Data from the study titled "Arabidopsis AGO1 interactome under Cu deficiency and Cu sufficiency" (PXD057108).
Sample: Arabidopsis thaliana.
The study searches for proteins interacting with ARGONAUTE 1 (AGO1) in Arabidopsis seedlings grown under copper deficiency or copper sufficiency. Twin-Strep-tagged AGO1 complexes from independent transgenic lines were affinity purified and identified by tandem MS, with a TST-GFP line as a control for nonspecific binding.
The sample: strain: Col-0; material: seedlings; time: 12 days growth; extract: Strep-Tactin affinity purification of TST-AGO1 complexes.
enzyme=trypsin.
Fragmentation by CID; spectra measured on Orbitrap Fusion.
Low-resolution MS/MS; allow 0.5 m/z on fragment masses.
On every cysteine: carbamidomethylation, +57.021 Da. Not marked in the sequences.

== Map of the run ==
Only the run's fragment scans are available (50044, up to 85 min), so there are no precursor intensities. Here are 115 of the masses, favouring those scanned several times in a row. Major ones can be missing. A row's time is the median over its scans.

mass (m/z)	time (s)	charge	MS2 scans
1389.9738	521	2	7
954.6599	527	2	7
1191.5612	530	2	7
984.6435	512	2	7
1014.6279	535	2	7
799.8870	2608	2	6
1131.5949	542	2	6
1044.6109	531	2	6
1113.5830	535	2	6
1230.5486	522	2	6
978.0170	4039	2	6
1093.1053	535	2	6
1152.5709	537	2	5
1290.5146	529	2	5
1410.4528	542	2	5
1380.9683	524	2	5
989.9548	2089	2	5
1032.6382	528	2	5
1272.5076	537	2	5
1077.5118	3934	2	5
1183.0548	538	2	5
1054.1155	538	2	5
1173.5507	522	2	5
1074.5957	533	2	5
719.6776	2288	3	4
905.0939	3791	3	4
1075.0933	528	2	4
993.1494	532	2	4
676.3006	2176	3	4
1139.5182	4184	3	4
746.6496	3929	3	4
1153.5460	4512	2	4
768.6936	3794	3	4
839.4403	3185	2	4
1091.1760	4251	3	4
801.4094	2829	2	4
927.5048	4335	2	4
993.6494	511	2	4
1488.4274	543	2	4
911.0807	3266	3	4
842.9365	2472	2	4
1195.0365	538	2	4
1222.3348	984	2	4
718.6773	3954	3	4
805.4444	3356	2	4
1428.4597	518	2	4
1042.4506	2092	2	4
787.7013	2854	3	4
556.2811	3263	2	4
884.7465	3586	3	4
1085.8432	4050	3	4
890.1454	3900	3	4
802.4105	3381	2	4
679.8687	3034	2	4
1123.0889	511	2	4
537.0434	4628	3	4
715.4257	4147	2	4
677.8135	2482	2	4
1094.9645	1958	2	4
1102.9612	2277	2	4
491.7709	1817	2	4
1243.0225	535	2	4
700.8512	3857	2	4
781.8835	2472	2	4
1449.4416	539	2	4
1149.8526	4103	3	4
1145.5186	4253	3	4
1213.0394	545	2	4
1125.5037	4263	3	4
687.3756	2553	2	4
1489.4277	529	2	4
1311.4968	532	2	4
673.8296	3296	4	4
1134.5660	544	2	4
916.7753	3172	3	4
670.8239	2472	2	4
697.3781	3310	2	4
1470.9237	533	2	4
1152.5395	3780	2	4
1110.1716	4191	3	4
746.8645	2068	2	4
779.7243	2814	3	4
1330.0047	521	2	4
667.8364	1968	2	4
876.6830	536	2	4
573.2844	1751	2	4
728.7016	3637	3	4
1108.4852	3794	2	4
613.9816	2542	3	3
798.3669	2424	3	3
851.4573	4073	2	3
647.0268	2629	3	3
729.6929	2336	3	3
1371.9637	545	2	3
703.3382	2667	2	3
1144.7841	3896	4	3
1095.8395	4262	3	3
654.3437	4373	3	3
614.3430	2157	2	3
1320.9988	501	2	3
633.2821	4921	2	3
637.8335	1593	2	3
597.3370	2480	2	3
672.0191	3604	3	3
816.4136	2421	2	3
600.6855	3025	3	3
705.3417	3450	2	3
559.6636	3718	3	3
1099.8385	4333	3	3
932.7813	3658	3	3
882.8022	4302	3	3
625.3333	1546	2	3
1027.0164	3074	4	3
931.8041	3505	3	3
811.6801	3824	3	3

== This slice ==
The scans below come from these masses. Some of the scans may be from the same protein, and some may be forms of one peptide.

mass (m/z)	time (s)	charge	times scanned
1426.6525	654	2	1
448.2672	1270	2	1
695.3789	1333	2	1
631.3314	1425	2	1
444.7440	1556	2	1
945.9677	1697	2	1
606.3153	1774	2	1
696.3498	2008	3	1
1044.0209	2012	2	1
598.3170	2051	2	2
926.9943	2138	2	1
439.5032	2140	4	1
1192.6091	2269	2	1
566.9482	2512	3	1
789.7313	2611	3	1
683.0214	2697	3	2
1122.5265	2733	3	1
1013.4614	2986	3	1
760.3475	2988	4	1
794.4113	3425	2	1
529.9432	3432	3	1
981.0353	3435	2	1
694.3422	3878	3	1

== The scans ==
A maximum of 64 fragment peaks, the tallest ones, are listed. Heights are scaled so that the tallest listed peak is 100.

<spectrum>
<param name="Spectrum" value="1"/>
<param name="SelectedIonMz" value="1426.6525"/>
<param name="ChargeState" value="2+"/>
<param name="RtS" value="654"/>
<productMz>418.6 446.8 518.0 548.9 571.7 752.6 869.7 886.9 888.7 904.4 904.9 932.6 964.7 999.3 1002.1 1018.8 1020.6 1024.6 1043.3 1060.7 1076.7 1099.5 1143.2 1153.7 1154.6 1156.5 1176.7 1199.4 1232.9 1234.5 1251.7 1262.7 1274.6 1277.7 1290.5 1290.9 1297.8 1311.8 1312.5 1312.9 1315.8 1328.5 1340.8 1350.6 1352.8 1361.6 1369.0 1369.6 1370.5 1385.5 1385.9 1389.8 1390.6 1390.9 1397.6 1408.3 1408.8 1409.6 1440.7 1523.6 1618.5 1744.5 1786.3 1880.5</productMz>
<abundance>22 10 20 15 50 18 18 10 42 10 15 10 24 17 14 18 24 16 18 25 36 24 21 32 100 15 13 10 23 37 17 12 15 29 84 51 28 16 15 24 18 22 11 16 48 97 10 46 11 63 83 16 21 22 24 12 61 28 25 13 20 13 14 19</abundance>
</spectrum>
Interpretation: not identified

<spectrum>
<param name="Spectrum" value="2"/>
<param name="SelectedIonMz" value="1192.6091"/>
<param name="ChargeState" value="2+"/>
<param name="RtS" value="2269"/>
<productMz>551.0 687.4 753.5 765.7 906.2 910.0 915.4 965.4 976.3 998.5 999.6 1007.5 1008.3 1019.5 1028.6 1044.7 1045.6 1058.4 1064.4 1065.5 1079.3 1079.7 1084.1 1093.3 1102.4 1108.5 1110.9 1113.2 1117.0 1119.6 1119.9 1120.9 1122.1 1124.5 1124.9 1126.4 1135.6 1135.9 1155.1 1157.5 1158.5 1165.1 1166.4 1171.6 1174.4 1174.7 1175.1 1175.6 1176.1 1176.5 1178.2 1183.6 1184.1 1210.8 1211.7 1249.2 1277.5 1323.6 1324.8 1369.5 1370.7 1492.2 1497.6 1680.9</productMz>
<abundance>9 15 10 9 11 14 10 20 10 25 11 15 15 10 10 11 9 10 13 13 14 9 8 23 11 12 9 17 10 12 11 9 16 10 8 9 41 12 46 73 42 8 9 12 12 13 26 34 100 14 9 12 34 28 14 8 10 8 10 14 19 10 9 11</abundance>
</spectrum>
Interpretation: QQNPVHTQQLPDKCYTLSVK (prob. 90%)
Source protein: Protein RAE1 (RAE1, Q38942)
Peak annotations:
998.5	y8
1210.8	y10
1323.6	y11
1680.9	y14
1007.5	y17++
1174.7	b10
687.4	b6-NH3
915.4	b8-H2O
1157.5	b10-NH3
1183.6	prec-H2O++
999.6	y8 isotope
1158.5	b10-NH3 isotope
1211.7	y10 isotope

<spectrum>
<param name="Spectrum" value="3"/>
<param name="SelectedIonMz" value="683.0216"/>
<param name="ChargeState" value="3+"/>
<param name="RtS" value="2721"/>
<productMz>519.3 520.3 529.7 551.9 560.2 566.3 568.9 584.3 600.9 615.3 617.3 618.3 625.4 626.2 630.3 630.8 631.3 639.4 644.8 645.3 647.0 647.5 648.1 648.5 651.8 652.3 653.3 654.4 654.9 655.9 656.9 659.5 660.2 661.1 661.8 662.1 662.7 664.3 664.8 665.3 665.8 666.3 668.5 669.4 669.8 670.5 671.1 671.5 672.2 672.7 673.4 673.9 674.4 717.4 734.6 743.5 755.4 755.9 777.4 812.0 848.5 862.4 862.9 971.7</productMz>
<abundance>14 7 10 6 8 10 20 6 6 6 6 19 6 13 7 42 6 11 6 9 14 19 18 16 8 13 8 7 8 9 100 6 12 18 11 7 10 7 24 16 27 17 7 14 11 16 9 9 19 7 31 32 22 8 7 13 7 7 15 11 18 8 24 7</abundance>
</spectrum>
Interpretation: CYTLSVKHPLMVVGTADR (prob. 99%)
Source protein: Protein RAE1 (RAE1, Q38942)
Peak annotations:
519.3	y5
618.3	y6
717.4	y7
848.5	y8
755.4	y14++
812.0	y15++
625.4	b5
665.8	b11++
656.9	b11-H2O++
529.7	y10++ or b14+++

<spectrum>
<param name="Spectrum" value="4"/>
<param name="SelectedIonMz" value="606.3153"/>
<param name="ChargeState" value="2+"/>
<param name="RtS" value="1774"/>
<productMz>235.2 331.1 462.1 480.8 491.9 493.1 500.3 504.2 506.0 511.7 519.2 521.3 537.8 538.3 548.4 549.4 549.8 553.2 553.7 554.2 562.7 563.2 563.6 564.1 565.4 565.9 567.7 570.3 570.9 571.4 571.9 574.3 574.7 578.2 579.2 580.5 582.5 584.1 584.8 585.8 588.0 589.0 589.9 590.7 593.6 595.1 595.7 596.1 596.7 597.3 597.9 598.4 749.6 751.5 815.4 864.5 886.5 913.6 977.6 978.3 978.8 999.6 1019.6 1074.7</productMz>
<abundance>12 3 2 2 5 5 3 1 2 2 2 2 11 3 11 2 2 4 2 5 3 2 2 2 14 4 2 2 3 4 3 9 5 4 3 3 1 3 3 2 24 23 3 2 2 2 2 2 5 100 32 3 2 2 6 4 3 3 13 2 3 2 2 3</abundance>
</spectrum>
Interpretation: HPLM(ox)VVGTADR (prob. 95%)
Source protein: Protein RAE1 (RAE1, Q38942)
Peak annotations:
864.5	y8
977.6	y9
1074.7	y10
537.8	y10++
235.2	b2
597.3	prec-H2O++

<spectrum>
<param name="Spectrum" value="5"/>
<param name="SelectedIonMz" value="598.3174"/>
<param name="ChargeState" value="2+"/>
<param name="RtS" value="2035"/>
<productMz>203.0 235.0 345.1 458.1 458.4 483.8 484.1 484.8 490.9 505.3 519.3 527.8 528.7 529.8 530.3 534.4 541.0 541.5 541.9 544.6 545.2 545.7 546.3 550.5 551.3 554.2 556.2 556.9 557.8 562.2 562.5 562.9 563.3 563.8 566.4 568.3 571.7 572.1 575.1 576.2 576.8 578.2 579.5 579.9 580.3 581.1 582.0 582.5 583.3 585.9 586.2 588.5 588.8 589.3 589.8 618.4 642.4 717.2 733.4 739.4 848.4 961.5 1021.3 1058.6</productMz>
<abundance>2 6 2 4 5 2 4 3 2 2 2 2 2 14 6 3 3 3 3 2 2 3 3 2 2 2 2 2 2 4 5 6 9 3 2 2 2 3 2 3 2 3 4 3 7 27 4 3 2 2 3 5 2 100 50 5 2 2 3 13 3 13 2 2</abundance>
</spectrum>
Against scan 4, this peptide measures about 16.00 Da lighter. Recurring here: scan 4's b2. Moved by the same mass, divided by the ion's charge: that scan's y8 to 848.4, y9 to 961.5, y10 to 1058.6, y10++ to 529.8.
Interpretation: HPLMVVGTADR (prob. 99%)
Source protein: Protein RAE1 (RAE1, Q38942)
Peak annotations:
519.3	y5
618.4	y6
848.4	y8
961.5	y9
1058.6	y10
529.8	y10++
235.0	b2
578.2	b5
589.3	prec-H2O++

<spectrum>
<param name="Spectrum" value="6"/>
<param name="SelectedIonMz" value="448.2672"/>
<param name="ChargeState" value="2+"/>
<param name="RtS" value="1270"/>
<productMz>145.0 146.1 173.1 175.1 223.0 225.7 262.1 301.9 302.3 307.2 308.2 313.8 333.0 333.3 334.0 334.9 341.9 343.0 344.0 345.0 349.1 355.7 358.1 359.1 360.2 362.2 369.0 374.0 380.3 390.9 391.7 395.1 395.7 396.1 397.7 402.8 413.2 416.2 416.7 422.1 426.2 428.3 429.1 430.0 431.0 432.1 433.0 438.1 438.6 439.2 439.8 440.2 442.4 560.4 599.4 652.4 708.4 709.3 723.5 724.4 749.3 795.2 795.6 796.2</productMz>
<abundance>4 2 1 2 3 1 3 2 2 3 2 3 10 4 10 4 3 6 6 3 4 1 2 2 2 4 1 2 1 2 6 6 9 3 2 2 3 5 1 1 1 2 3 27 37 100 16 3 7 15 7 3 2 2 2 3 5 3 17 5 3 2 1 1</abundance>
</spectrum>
Interpretation: TAATIYKK (prob. 90%)
Source protein: Ras-related protein RABB1c (RABB1C, P92963)
Peak annotations:
652.4	y5
723.5	y6
749.3	b7
145.0	a2
439.2	prec-H2O++
724.4	y6 isotope

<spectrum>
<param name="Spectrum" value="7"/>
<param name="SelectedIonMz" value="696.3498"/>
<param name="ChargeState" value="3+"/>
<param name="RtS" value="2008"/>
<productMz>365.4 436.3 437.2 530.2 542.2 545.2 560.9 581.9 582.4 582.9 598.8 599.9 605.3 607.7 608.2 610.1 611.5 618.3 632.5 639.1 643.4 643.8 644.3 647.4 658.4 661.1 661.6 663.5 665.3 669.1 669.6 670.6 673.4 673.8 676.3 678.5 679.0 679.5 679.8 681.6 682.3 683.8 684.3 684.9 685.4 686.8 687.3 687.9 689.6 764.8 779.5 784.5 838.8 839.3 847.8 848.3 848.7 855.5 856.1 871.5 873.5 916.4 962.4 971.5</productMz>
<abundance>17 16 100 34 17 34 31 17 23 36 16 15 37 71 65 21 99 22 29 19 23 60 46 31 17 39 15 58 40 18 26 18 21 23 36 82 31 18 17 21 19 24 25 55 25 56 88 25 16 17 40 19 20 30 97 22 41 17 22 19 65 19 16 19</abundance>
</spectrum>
Interpretation: VGVHHLDDSQQSKNFTFK (prob. 99%)
Source protein: Protein RAE1 (RAE1, Q38942)
Peak annotations:
542.2	y4
784.5	y6
871.5	y7
607.7	y10++
665.3	y11++
779.5	y13++
847.8	y14++
916.4	y15++
611.5	y15+++
663.5	y17+++
530.2	b5
643.4	b6
873.5	b8
545.2	b10++
855.5	b8-H2O

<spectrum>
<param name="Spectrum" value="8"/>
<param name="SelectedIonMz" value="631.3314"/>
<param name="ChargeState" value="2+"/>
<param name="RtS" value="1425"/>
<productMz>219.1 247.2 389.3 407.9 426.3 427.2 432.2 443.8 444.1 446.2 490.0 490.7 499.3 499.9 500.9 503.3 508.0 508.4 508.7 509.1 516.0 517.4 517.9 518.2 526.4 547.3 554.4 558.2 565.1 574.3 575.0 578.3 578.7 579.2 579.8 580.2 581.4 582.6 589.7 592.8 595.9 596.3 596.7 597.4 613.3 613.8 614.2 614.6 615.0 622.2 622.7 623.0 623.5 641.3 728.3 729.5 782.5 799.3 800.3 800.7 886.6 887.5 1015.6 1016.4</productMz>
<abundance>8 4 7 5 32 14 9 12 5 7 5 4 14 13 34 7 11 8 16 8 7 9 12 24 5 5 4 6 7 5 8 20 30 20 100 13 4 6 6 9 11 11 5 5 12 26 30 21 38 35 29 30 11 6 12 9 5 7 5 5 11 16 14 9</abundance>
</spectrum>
Interpretation: FVESASSKPGPR (prob. 99%)
Source protein: Signal recognition particle subunit SRP54, chloroplastic (FFC, P37107)
Peak annotations:
426.3	y4
554.4	y5
641.3	y6
728.3	y7
886.6	y9
443.8	y9++
1015.6	y10
508.4	y10++
247.2	b2
782.5	y8-NH3
219.1	a2
622.2	prec-H2O++
1016.4	y10 isotope

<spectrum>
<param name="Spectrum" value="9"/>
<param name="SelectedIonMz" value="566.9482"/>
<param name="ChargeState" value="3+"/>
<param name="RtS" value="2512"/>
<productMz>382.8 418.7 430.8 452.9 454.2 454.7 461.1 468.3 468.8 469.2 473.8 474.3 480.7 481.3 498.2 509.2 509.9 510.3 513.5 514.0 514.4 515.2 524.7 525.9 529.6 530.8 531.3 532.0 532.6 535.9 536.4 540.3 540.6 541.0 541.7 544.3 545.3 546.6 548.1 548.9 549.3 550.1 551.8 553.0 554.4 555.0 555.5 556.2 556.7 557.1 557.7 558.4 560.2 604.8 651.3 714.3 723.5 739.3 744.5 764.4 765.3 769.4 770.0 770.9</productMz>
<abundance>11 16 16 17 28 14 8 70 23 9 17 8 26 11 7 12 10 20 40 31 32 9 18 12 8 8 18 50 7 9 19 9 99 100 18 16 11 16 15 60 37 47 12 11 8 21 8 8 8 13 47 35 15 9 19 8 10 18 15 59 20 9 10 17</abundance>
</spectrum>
Interpretation: ASISHDQPVLCSAWK (prob. 99%)
Source protein: Protein RAE1 (RAE1, Q38942)
Peak annotations:
651.3	y5
764.4	y6
480.7	y8++
714.3	y12++
770.9	y13++
739.3	b7
418.7	b8++
468.3	b9++
604.8	b11++
765.3	y6 isotope

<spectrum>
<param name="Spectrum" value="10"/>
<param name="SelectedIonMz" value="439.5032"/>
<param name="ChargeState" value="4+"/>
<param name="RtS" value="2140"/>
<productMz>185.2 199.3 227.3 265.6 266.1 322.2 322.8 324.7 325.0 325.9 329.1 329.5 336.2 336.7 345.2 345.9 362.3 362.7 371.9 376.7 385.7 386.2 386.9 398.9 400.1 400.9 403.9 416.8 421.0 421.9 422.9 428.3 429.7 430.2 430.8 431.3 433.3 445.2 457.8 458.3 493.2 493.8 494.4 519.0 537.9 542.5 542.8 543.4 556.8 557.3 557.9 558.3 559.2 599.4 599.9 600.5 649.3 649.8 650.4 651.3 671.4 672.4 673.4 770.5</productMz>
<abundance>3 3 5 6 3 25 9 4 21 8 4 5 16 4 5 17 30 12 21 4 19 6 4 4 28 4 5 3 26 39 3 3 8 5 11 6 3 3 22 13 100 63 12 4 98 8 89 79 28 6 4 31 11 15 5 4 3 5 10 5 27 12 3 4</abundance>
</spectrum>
Interpretation: unknown

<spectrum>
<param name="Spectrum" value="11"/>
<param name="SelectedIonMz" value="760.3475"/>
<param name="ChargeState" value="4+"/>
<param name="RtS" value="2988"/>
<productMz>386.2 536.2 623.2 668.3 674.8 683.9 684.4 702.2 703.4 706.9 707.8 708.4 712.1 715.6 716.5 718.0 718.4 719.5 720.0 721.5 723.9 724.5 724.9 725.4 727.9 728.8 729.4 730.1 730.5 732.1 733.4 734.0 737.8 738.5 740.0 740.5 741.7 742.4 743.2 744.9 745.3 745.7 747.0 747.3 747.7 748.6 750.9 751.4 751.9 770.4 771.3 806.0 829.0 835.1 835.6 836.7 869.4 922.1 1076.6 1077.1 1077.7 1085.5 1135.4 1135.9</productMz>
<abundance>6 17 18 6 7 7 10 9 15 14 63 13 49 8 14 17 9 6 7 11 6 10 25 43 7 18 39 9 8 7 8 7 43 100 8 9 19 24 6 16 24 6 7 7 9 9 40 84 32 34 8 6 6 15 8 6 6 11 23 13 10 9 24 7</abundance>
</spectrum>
Interpretation: ASISHDQPVLCSAWKDDGTTVFSGGCDK (prob. 90%)
Source protein: Protein RAE1 (RAE1, Q38942)
Peak annotations:
536.2	y5
623.2	y6
770.4	y7
869.4	y8
702.2	y19+++
683.9	b13++
1085.5	b20++
1135.4	b21++
1076.6	b20-H2O++
771.3	y7 isotope

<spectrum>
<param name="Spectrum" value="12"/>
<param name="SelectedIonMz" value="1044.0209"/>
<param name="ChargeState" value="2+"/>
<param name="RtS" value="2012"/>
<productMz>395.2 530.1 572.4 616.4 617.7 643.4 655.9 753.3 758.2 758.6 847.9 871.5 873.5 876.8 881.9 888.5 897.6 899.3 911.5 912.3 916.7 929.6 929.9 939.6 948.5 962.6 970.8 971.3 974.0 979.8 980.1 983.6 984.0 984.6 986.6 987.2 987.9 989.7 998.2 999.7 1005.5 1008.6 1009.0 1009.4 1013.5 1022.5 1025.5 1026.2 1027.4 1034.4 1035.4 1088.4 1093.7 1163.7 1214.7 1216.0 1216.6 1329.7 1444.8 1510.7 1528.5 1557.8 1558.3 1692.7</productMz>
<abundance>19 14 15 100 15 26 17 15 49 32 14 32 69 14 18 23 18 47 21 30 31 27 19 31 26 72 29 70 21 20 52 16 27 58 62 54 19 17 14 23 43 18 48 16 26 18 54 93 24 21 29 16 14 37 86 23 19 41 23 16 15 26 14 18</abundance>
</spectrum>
The same neutral mass as scan 7, in a different charge state and at about the same time. Recurring here: that scan's b5, b6, b8, y7, y14++ and y15++.
Interpretation: VGVHHLDDSQQSKNFTFK (prob. 99%)
Source protein: Protein RAE1 (RAE1, Q38942)
Peak annotations:
395.2	y3
871.5	y7
999.7	y8
1214.7	y10
1329.7	y11
1444.8	y12
1557.8	y13
847.9	y14++
916.7	y15++
530.1	b5
643.4	b6
758.2	b7
873.5	b8
1088.4	b10
1216.6	b11
1692.7	b15
897.6	b16++
971.3	b17++
1035.4	prec-H2O++

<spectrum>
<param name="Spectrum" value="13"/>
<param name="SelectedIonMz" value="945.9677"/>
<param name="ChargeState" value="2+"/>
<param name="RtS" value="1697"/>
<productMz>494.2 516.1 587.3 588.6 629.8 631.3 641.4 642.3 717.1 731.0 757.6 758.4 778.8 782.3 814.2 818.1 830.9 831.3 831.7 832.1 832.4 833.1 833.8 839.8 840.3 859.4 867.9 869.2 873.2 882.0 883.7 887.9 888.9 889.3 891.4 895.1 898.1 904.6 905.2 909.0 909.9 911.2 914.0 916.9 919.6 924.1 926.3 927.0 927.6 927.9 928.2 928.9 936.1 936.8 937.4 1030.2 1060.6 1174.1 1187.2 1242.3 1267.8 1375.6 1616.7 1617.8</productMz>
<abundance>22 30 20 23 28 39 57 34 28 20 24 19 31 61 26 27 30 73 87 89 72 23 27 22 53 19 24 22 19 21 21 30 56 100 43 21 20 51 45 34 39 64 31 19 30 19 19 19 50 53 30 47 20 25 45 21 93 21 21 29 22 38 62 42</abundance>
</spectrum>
Interpretation: ATEVMRQEDAEDLQKK (prob. 90%)
Source protein: Signal recognition particle subunit SRP54, chloroplastic (FFC, P37107)
Peak annotations:
631.3	y5
831.7	y7
1060.6	b9
1375.6	b12
1616.7	b14
937.4	prec-H2O++
1617.8	b14 isotope

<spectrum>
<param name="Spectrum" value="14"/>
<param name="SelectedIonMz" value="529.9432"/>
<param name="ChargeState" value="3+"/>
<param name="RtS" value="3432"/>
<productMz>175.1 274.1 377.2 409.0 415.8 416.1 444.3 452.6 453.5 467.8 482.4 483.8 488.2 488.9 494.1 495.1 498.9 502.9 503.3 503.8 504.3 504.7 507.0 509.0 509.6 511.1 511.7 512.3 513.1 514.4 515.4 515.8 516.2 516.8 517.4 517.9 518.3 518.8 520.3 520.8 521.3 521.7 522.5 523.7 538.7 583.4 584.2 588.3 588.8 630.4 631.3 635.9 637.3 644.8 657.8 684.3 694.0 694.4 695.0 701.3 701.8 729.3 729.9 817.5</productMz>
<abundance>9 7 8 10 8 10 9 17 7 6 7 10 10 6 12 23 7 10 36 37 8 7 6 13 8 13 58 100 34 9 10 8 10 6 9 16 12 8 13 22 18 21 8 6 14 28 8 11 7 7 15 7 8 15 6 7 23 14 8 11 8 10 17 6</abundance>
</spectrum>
Interpretation: ADILVATSWDNQVR (prob. 99%)
Source protein: Protein RAE1 (RAE1, Q38942)
Peak annotations:
175.1	y1
274.1	y2
631.3	y5
817.5	y6
452.6	y7++
503.3	y8++
538.7	y9++
588.3	y10++
644.8	y11++
701.3	y12++
512.3	b5
583.4	b6
684.3	b7
657.8	b12++
513.1	b5 isotope
584.2	b6 isotope

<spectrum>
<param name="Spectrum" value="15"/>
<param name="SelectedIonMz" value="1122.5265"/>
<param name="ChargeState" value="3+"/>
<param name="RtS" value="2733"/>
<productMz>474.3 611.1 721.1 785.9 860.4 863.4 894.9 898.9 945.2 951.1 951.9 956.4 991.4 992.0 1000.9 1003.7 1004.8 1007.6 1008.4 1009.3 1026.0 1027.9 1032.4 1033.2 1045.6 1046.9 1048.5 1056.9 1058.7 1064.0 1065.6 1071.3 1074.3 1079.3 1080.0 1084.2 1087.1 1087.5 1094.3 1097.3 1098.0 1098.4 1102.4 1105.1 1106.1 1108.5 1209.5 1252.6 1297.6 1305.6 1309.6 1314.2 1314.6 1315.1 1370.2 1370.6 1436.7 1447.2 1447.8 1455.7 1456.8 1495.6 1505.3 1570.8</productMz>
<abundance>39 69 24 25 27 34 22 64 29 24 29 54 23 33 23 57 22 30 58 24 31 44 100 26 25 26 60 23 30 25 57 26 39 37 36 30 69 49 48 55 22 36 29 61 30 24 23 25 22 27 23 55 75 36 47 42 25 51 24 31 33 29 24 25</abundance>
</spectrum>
Interpretation: ASISHDQPVLCSAWKDDGTTVFSGGCDKQAK (prob. 90%)
Source protein: Protein RAE1 (RAE1, Q38942)
Peak annotations:
474.3	y4
863.4	y8
1097.3	y10
1297.6	y12
1455.7	y14
1570.8	y15
785.9	y15++
1000.9	y18++
1079.3	y20++
1314.2	y24++
1032.4	y28+++
611.1	b6
1048.5	b10
898.9	b16++
956.4	b17++
1252.6	b23++
1309.6	b25++
1007.6	b28+++
991.4	y18-H2O++
721.1	b7-H2O
1456.8	y14 isotope

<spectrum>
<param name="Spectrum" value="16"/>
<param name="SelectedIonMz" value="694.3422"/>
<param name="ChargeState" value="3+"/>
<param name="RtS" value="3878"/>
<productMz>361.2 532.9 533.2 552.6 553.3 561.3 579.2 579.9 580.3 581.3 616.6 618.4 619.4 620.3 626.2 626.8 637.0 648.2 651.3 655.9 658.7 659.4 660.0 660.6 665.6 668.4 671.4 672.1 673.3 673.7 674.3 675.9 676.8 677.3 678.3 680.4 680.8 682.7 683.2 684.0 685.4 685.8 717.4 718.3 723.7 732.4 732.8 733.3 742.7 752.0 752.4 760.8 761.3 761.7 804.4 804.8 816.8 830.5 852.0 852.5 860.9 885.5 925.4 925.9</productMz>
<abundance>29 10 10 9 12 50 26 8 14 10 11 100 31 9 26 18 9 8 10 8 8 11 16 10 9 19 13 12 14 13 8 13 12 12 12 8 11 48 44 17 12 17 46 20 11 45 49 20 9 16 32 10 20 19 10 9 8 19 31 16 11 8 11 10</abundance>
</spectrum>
Interpretation: CVTAFPDQQGFLVGSIEGR (prob. 90%)
Source protein: Protein RAE1 (RAE1, Q38942)
Peak annotations:
561.3	y5
618.4	y6
717.4	y7
830.5	y8
579.2	b5
682.7	b12++
732.8	b13++
804.4	b15++
361.2	y3 or b3
752.0	y14++ or b14-H2O++
852.0	b16-H2O++ or y16-H2O++
860.9	b16++ or y16++
619.4	y6 isotope
718.3	y7 isotope

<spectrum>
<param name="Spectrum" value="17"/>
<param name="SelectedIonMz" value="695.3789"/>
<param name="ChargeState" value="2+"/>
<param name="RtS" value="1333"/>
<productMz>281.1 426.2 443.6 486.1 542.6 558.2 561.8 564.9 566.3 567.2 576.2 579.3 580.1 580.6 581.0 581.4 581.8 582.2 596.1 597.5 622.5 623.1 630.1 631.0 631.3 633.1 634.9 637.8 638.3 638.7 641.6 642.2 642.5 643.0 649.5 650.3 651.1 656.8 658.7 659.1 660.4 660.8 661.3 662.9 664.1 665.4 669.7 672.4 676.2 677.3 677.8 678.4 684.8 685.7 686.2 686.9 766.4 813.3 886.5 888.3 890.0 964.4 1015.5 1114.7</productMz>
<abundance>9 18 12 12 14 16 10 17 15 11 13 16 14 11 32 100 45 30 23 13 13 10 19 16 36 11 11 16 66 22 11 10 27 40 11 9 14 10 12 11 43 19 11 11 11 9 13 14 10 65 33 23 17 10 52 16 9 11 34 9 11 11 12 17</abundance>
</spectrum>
Against scan 8, the neutral mass is about 128.10 Da heavier. The peaks in common include scan 8's y4, y6, y9 and y10.
Interpretation: KFVESASSKPGPR (prob. 95%)
Source protein: Signal recognition particle subunit SRP54, chloroplastic (FFC, P37107)
Peak annotations:
426.2	y4
641.6	y6
886.5	y9
1015.5	y10
1114.7	y11
631.3	y12++
964.4	b9
686.2	prec-H2O++

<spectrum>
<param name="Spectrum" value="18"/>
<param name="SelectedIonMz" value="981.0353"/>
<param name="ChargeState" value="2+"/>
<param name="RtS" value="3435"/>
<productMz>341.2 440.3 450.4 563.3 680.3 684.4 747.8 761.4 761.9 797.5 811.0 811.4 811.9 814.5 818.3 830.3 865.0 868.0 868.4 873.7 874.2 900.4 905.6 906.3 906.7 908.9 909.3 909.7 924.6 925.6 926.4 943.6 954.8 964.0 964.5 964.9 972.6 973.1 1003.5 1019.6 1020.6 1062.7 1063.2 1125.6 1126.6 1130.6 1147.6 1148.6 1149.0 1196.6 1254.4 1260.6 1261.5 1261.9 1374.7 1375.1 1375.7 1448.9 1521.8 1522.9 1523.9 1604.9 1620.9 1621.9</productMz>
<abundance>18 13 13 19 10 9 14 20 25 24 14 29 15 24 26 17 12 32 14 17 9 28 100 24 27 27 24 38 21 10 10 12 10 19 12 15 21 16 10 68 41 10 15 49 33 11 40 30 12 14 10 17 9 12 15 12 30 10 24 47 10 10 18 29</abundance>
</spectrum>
Interpretation: NLIVFNLQNPQTEFKR (prob. 99%)
Source protein: Protein RAE1 (RAE1, Q38942)
Peak annotations:
450.4	y3
680.3	y5
905.6	y7
1019.6	y8
1147.6	y9
1260.6	y10
1374.7	y11
1521.8	y12
761.4	y12++
1620.9	y13
811.0	y13++
868.0	y14++
341.2	b3
440.3	b4
814.5	b7
1130.6	y9-NH3
684.4	b6-NH3
797.5	b7-NH3
924.6	b8-H2O
1125.6	a10
1020.6	y8 isotope
1148.6	y9 isotope
1261.5	y10 isotope

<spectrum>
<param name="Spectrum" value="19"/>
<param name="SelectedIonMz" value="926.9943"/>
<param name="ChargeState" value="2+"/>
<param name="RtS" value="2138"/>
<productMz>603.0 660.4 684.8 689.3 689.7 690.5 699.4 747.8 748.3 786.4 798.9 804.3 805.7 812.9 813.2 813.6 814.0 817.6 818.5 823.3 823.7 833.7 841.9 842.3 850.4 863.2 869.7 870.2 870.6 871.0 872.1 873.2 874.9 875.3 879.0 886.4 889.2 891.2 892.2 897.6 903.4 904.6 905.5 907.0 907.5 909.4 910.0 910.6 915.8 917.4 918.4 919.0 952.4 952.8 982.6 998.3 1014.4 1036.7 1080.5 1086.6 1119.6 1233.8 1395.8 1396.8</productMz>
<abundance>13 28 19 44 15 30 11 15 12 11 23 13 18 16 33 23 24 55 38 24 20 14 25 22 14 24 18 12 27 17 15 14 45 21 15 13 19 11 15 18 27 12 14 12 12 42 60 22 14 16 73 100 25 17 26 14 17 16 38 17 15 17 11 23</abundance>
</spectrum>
Interpretation: AVSTVYNGEDKPGFLKK (prob. 90%)
Source protein: Rhodanese-like domain-containing protein 4, chloroplastic (STR4, Q9M158)
Peak annotations:
689.3	y6
817.6	y7
1395.8	y12
903.4	b9-H2O
918.4	prec-H2O++
919.0	prec-NH3++

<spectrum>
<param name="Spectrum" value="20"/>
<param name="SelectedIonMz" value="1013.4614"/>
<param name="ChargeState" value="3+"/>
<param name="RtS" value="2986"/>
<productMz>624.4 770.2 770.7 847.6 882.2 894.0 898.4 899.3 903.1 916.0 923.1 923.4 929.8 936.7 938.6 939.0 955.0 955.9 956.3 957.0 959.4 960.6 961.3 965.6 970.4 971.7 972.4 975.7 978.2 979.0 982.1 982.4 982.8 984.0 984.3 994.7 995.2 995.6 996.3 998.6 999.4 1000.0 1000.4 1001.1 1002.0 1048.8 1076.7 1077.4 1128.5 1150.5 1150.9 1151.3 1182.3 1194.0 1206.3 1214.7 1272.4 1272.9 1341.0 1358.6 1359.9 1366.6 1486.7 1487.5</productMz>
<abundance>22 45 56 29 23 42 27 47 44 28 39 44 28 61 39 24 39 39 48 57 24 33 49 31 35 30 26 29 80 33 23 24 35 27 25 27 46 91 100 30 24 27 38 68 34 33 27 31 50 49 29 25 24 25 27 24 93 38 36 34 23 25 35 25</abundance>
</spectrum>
Relative to scan 15, this peptide measures about 327.20 Da lighter. Shared peaks include scan 15's b16++ and b17++. Moved by the same mass, divided by the ion's charge: that scan's y10 to 770.2 (y7 here), y12 to 970.4 (y9 here), y14 to 1128.5 (y11 here), y20++ to 916.0 (y17++ here), y24++ to 1150.5 (y21++ here).
Interpretation: ASISHDQPVLCSAWKDDGTTVFSGGCDK (prob. 99%)
Source protein: Protein RAE1 (RAE1, Q38942)
Peak annotations:
770.2	y7
970.4	y9
1128.5	y11
1358.6	y13
1486.7	y14
916.0	y17++
996.3	y18++
1150.5	y21++
1214.7	y22++
1272.4	y23++
1341.0	y24++
923.4	y25+++
1366.6	b13
898.4	b16++
956.3	b17++
975.7	b18-H2O++
1076.7	b20-H2O++

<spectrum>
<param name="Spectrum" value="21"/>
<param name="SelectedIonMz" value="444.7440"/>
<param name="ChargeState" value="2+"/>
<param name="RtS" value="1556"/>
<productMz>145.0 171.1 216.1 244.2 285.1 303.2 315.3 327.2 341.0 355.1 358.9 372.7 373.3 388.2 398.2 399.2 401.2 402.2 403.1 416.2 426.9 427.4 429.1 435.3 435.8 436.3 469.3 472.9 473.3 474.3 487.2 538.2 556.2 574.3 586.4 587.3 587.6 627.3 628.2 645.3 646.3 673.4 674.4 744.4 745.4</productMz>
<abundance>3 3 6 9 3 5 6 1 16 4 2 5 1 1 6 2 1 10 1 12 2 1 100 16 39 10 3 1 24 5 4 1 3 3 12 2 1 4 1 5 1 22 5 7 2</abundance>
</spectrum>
Interpretation: SGASLASAPK (prob. 99%)
Source protein: Protein RAE1 (RAE1, Q38942)
Peak annotations:
244.2	y2
315.3	y3
402.2	y4
473.3	y5
586.4	y6
673.4	y7
744.4	y8
372.7	y8++
145.0	b2
216.1	b3
303.2	b4
416.2	b5
487.2	b6
574.3	b7
645.3	b8
285.1	b4-H2O
398.2	b5-H2O
469.3	b6-H2O
556.2	b7-H2O
627.3	b8-H2O
435.8	prec-H2O++
399.2	b5-H2O isotope
403.1	y4 isotope
474.3	y5 isotope
587.3	y6 isotope
628.2	b8-H2O isotope
646.3	b8 isotope
674.4	y7 isotope
745.4	y8 isotope

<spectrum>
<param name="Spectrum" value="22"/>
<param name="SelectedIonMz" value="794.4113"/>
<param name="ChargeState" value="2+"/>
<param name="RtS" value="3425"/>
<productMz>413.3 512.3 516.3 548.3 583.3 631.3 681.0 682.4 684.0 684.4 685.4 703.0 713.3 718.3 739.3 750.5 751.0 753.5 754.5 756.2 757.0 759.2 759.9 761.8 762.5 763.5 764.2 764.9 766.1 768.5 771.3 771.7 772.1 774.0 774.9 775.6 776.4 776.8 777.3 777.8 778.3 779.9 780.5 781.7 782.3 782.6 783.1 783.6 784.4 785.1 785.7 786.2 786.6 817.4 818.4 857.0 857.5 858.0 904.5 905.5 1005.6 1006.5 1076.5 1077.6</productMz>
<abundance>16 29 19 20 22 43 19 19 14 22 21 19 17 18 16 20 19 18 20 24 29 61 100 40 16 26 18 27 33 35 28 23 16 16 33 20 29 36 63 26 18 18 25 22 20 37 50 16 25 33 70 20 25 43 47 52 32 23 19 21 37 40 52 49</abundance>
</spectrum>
The same neutral mass as scan 14, in a different charge state and at about the same time. The peaks in common include that scan's b5, b6, b7, y5 and y6.
Interpretation: ADILVATSWDNQVR (prob. 99%)
Source protein: Protein RAE1 (RAE1, Q38942)
Peak annotations:
516.3	y4
631.3	y5
817.4	y6
904.5	y7
1005.6	y8
1076.5	y9
759.2	y13++
413.3	b4
512.3	b5
583.3	b6
684.4	b7
753.5	b8-H2O
785.7	prec-H2O++

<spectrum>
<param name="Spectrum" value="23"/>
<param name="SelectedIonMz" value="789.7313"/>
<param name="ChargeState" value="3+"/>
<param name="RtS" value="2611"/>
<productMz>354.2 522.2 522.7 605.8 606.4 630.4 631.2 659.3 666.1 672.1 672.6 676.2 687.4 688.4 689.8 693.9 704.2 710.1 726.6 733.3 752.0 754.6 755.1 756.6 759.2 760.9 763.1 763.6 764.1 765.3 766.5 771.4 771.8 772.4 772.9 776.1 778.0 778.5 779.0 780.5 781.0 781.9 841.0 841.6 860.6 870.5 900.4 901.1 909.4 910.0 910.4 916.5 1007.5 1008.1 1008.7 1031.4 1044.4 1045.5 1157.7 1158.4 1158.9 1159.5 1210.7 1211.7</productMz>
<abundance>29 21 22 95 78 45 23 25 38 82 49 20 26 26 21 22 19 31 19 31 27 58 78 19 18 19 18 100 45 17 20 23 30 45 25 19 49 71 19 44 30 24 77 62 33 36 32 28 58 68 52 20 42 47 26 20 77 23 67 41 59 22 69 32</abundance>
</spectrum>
Against scan 2, the neutral mass is about 17.03 Da lighter. Shared peaks include scan 2's y10 and y17++. Shifted by that mass: scan 2's b10 to 1157.7.
Interpretation: (pyro)-QQNPVHTQQLPDKCYTLSVK (prob. 90%)
Source protein: Protein RAE1 (RAE1, Q38942)
Peak annotations:
870.5	y7
1210.7	y10
605.8	y10++
726.6	y12++
841.0	y14++
910.0	y15++
1007.5	y17++
354.2	b3
687.4	b6
916.5	b8
1044.4	b9
522.7	b9++
1157.7	b10
771.4	b7-NH3
659.3	a6
1045.5	b9 isotope
1211.7	y10 isotope

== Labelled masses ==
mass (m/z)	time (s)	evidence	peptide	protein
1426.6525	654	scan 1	unassigned	-
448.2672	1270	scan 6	TAATIYKK	RABB1C
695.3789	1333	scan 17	KFVESASSKPGPR	FFC
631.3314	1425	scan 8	FVESASSKPGPR	FFC
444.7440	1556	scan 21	SGASLASAPK	RAE1
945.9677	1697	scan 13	ATEVMRQEDAEDLQKK	FFC
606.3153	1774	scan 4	HPLM(ox)VVGTADR	RAE1
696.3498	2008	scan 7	VGVHHLDDSQQSKNFTFK	RAE1
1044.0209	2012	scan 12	VGVHHLDDSQQSKNFTFK	RAE1
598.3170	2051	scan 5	HPLMVVGTADR	RAE1
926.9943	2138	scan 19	AVSTVYNGEDKPGFLKK	STR4
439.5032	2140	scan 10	unassigned	-
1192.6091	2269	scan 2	QQNPVHTQQLPDKCYTLSVK	RAE1
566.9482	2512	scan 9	ASISHDQPVLCSAWK	RAE1
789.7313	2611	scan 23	(pyro)-QQNPVHTQQLPDKCYTLSVK	RAE1
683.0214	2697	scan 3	CYTLSVKHPLMVVGTADR	RAE1
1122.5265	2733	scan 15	ASISHDQPVLCSAWKDDGTTVFSGGCDKQAK	RAE1
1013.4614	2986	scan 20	ASISHDQPVLCSAWKDDGTTVFSGGCDK	RAE1
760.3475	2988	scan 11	ASISHDQPVLCSAWKDDGTTVFSGGCDK	RAE1
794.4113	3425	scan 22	ADILVATSWDNQVR	RAE1
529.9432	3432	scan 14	ADILVATSWDNQVR	RAE1
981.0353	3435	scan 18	NLIVFNLQNPQTEFKR	RAE1
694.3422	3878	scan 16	CVTAFPDQQGFLVGSIEGR	RAE1

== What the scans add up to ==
- Scans 2, 3, 4, 5, 7, 9, 11, 12, 14, 15, 16, 18, 20, 21, 22 and 23: 11 peptides of Protein RAE1 (RAE1, Q38942). These scans cover residues 37-50, 57-97, 145-191 and 202-238 of its 349 residues.
- Scans 8, 13 and 17: 3 peptides of Signal recognition particle subunit SRP54, chloroplastic (FFC, P37107). These scans cover residues 382-397 and 546-558 of its 564 residues.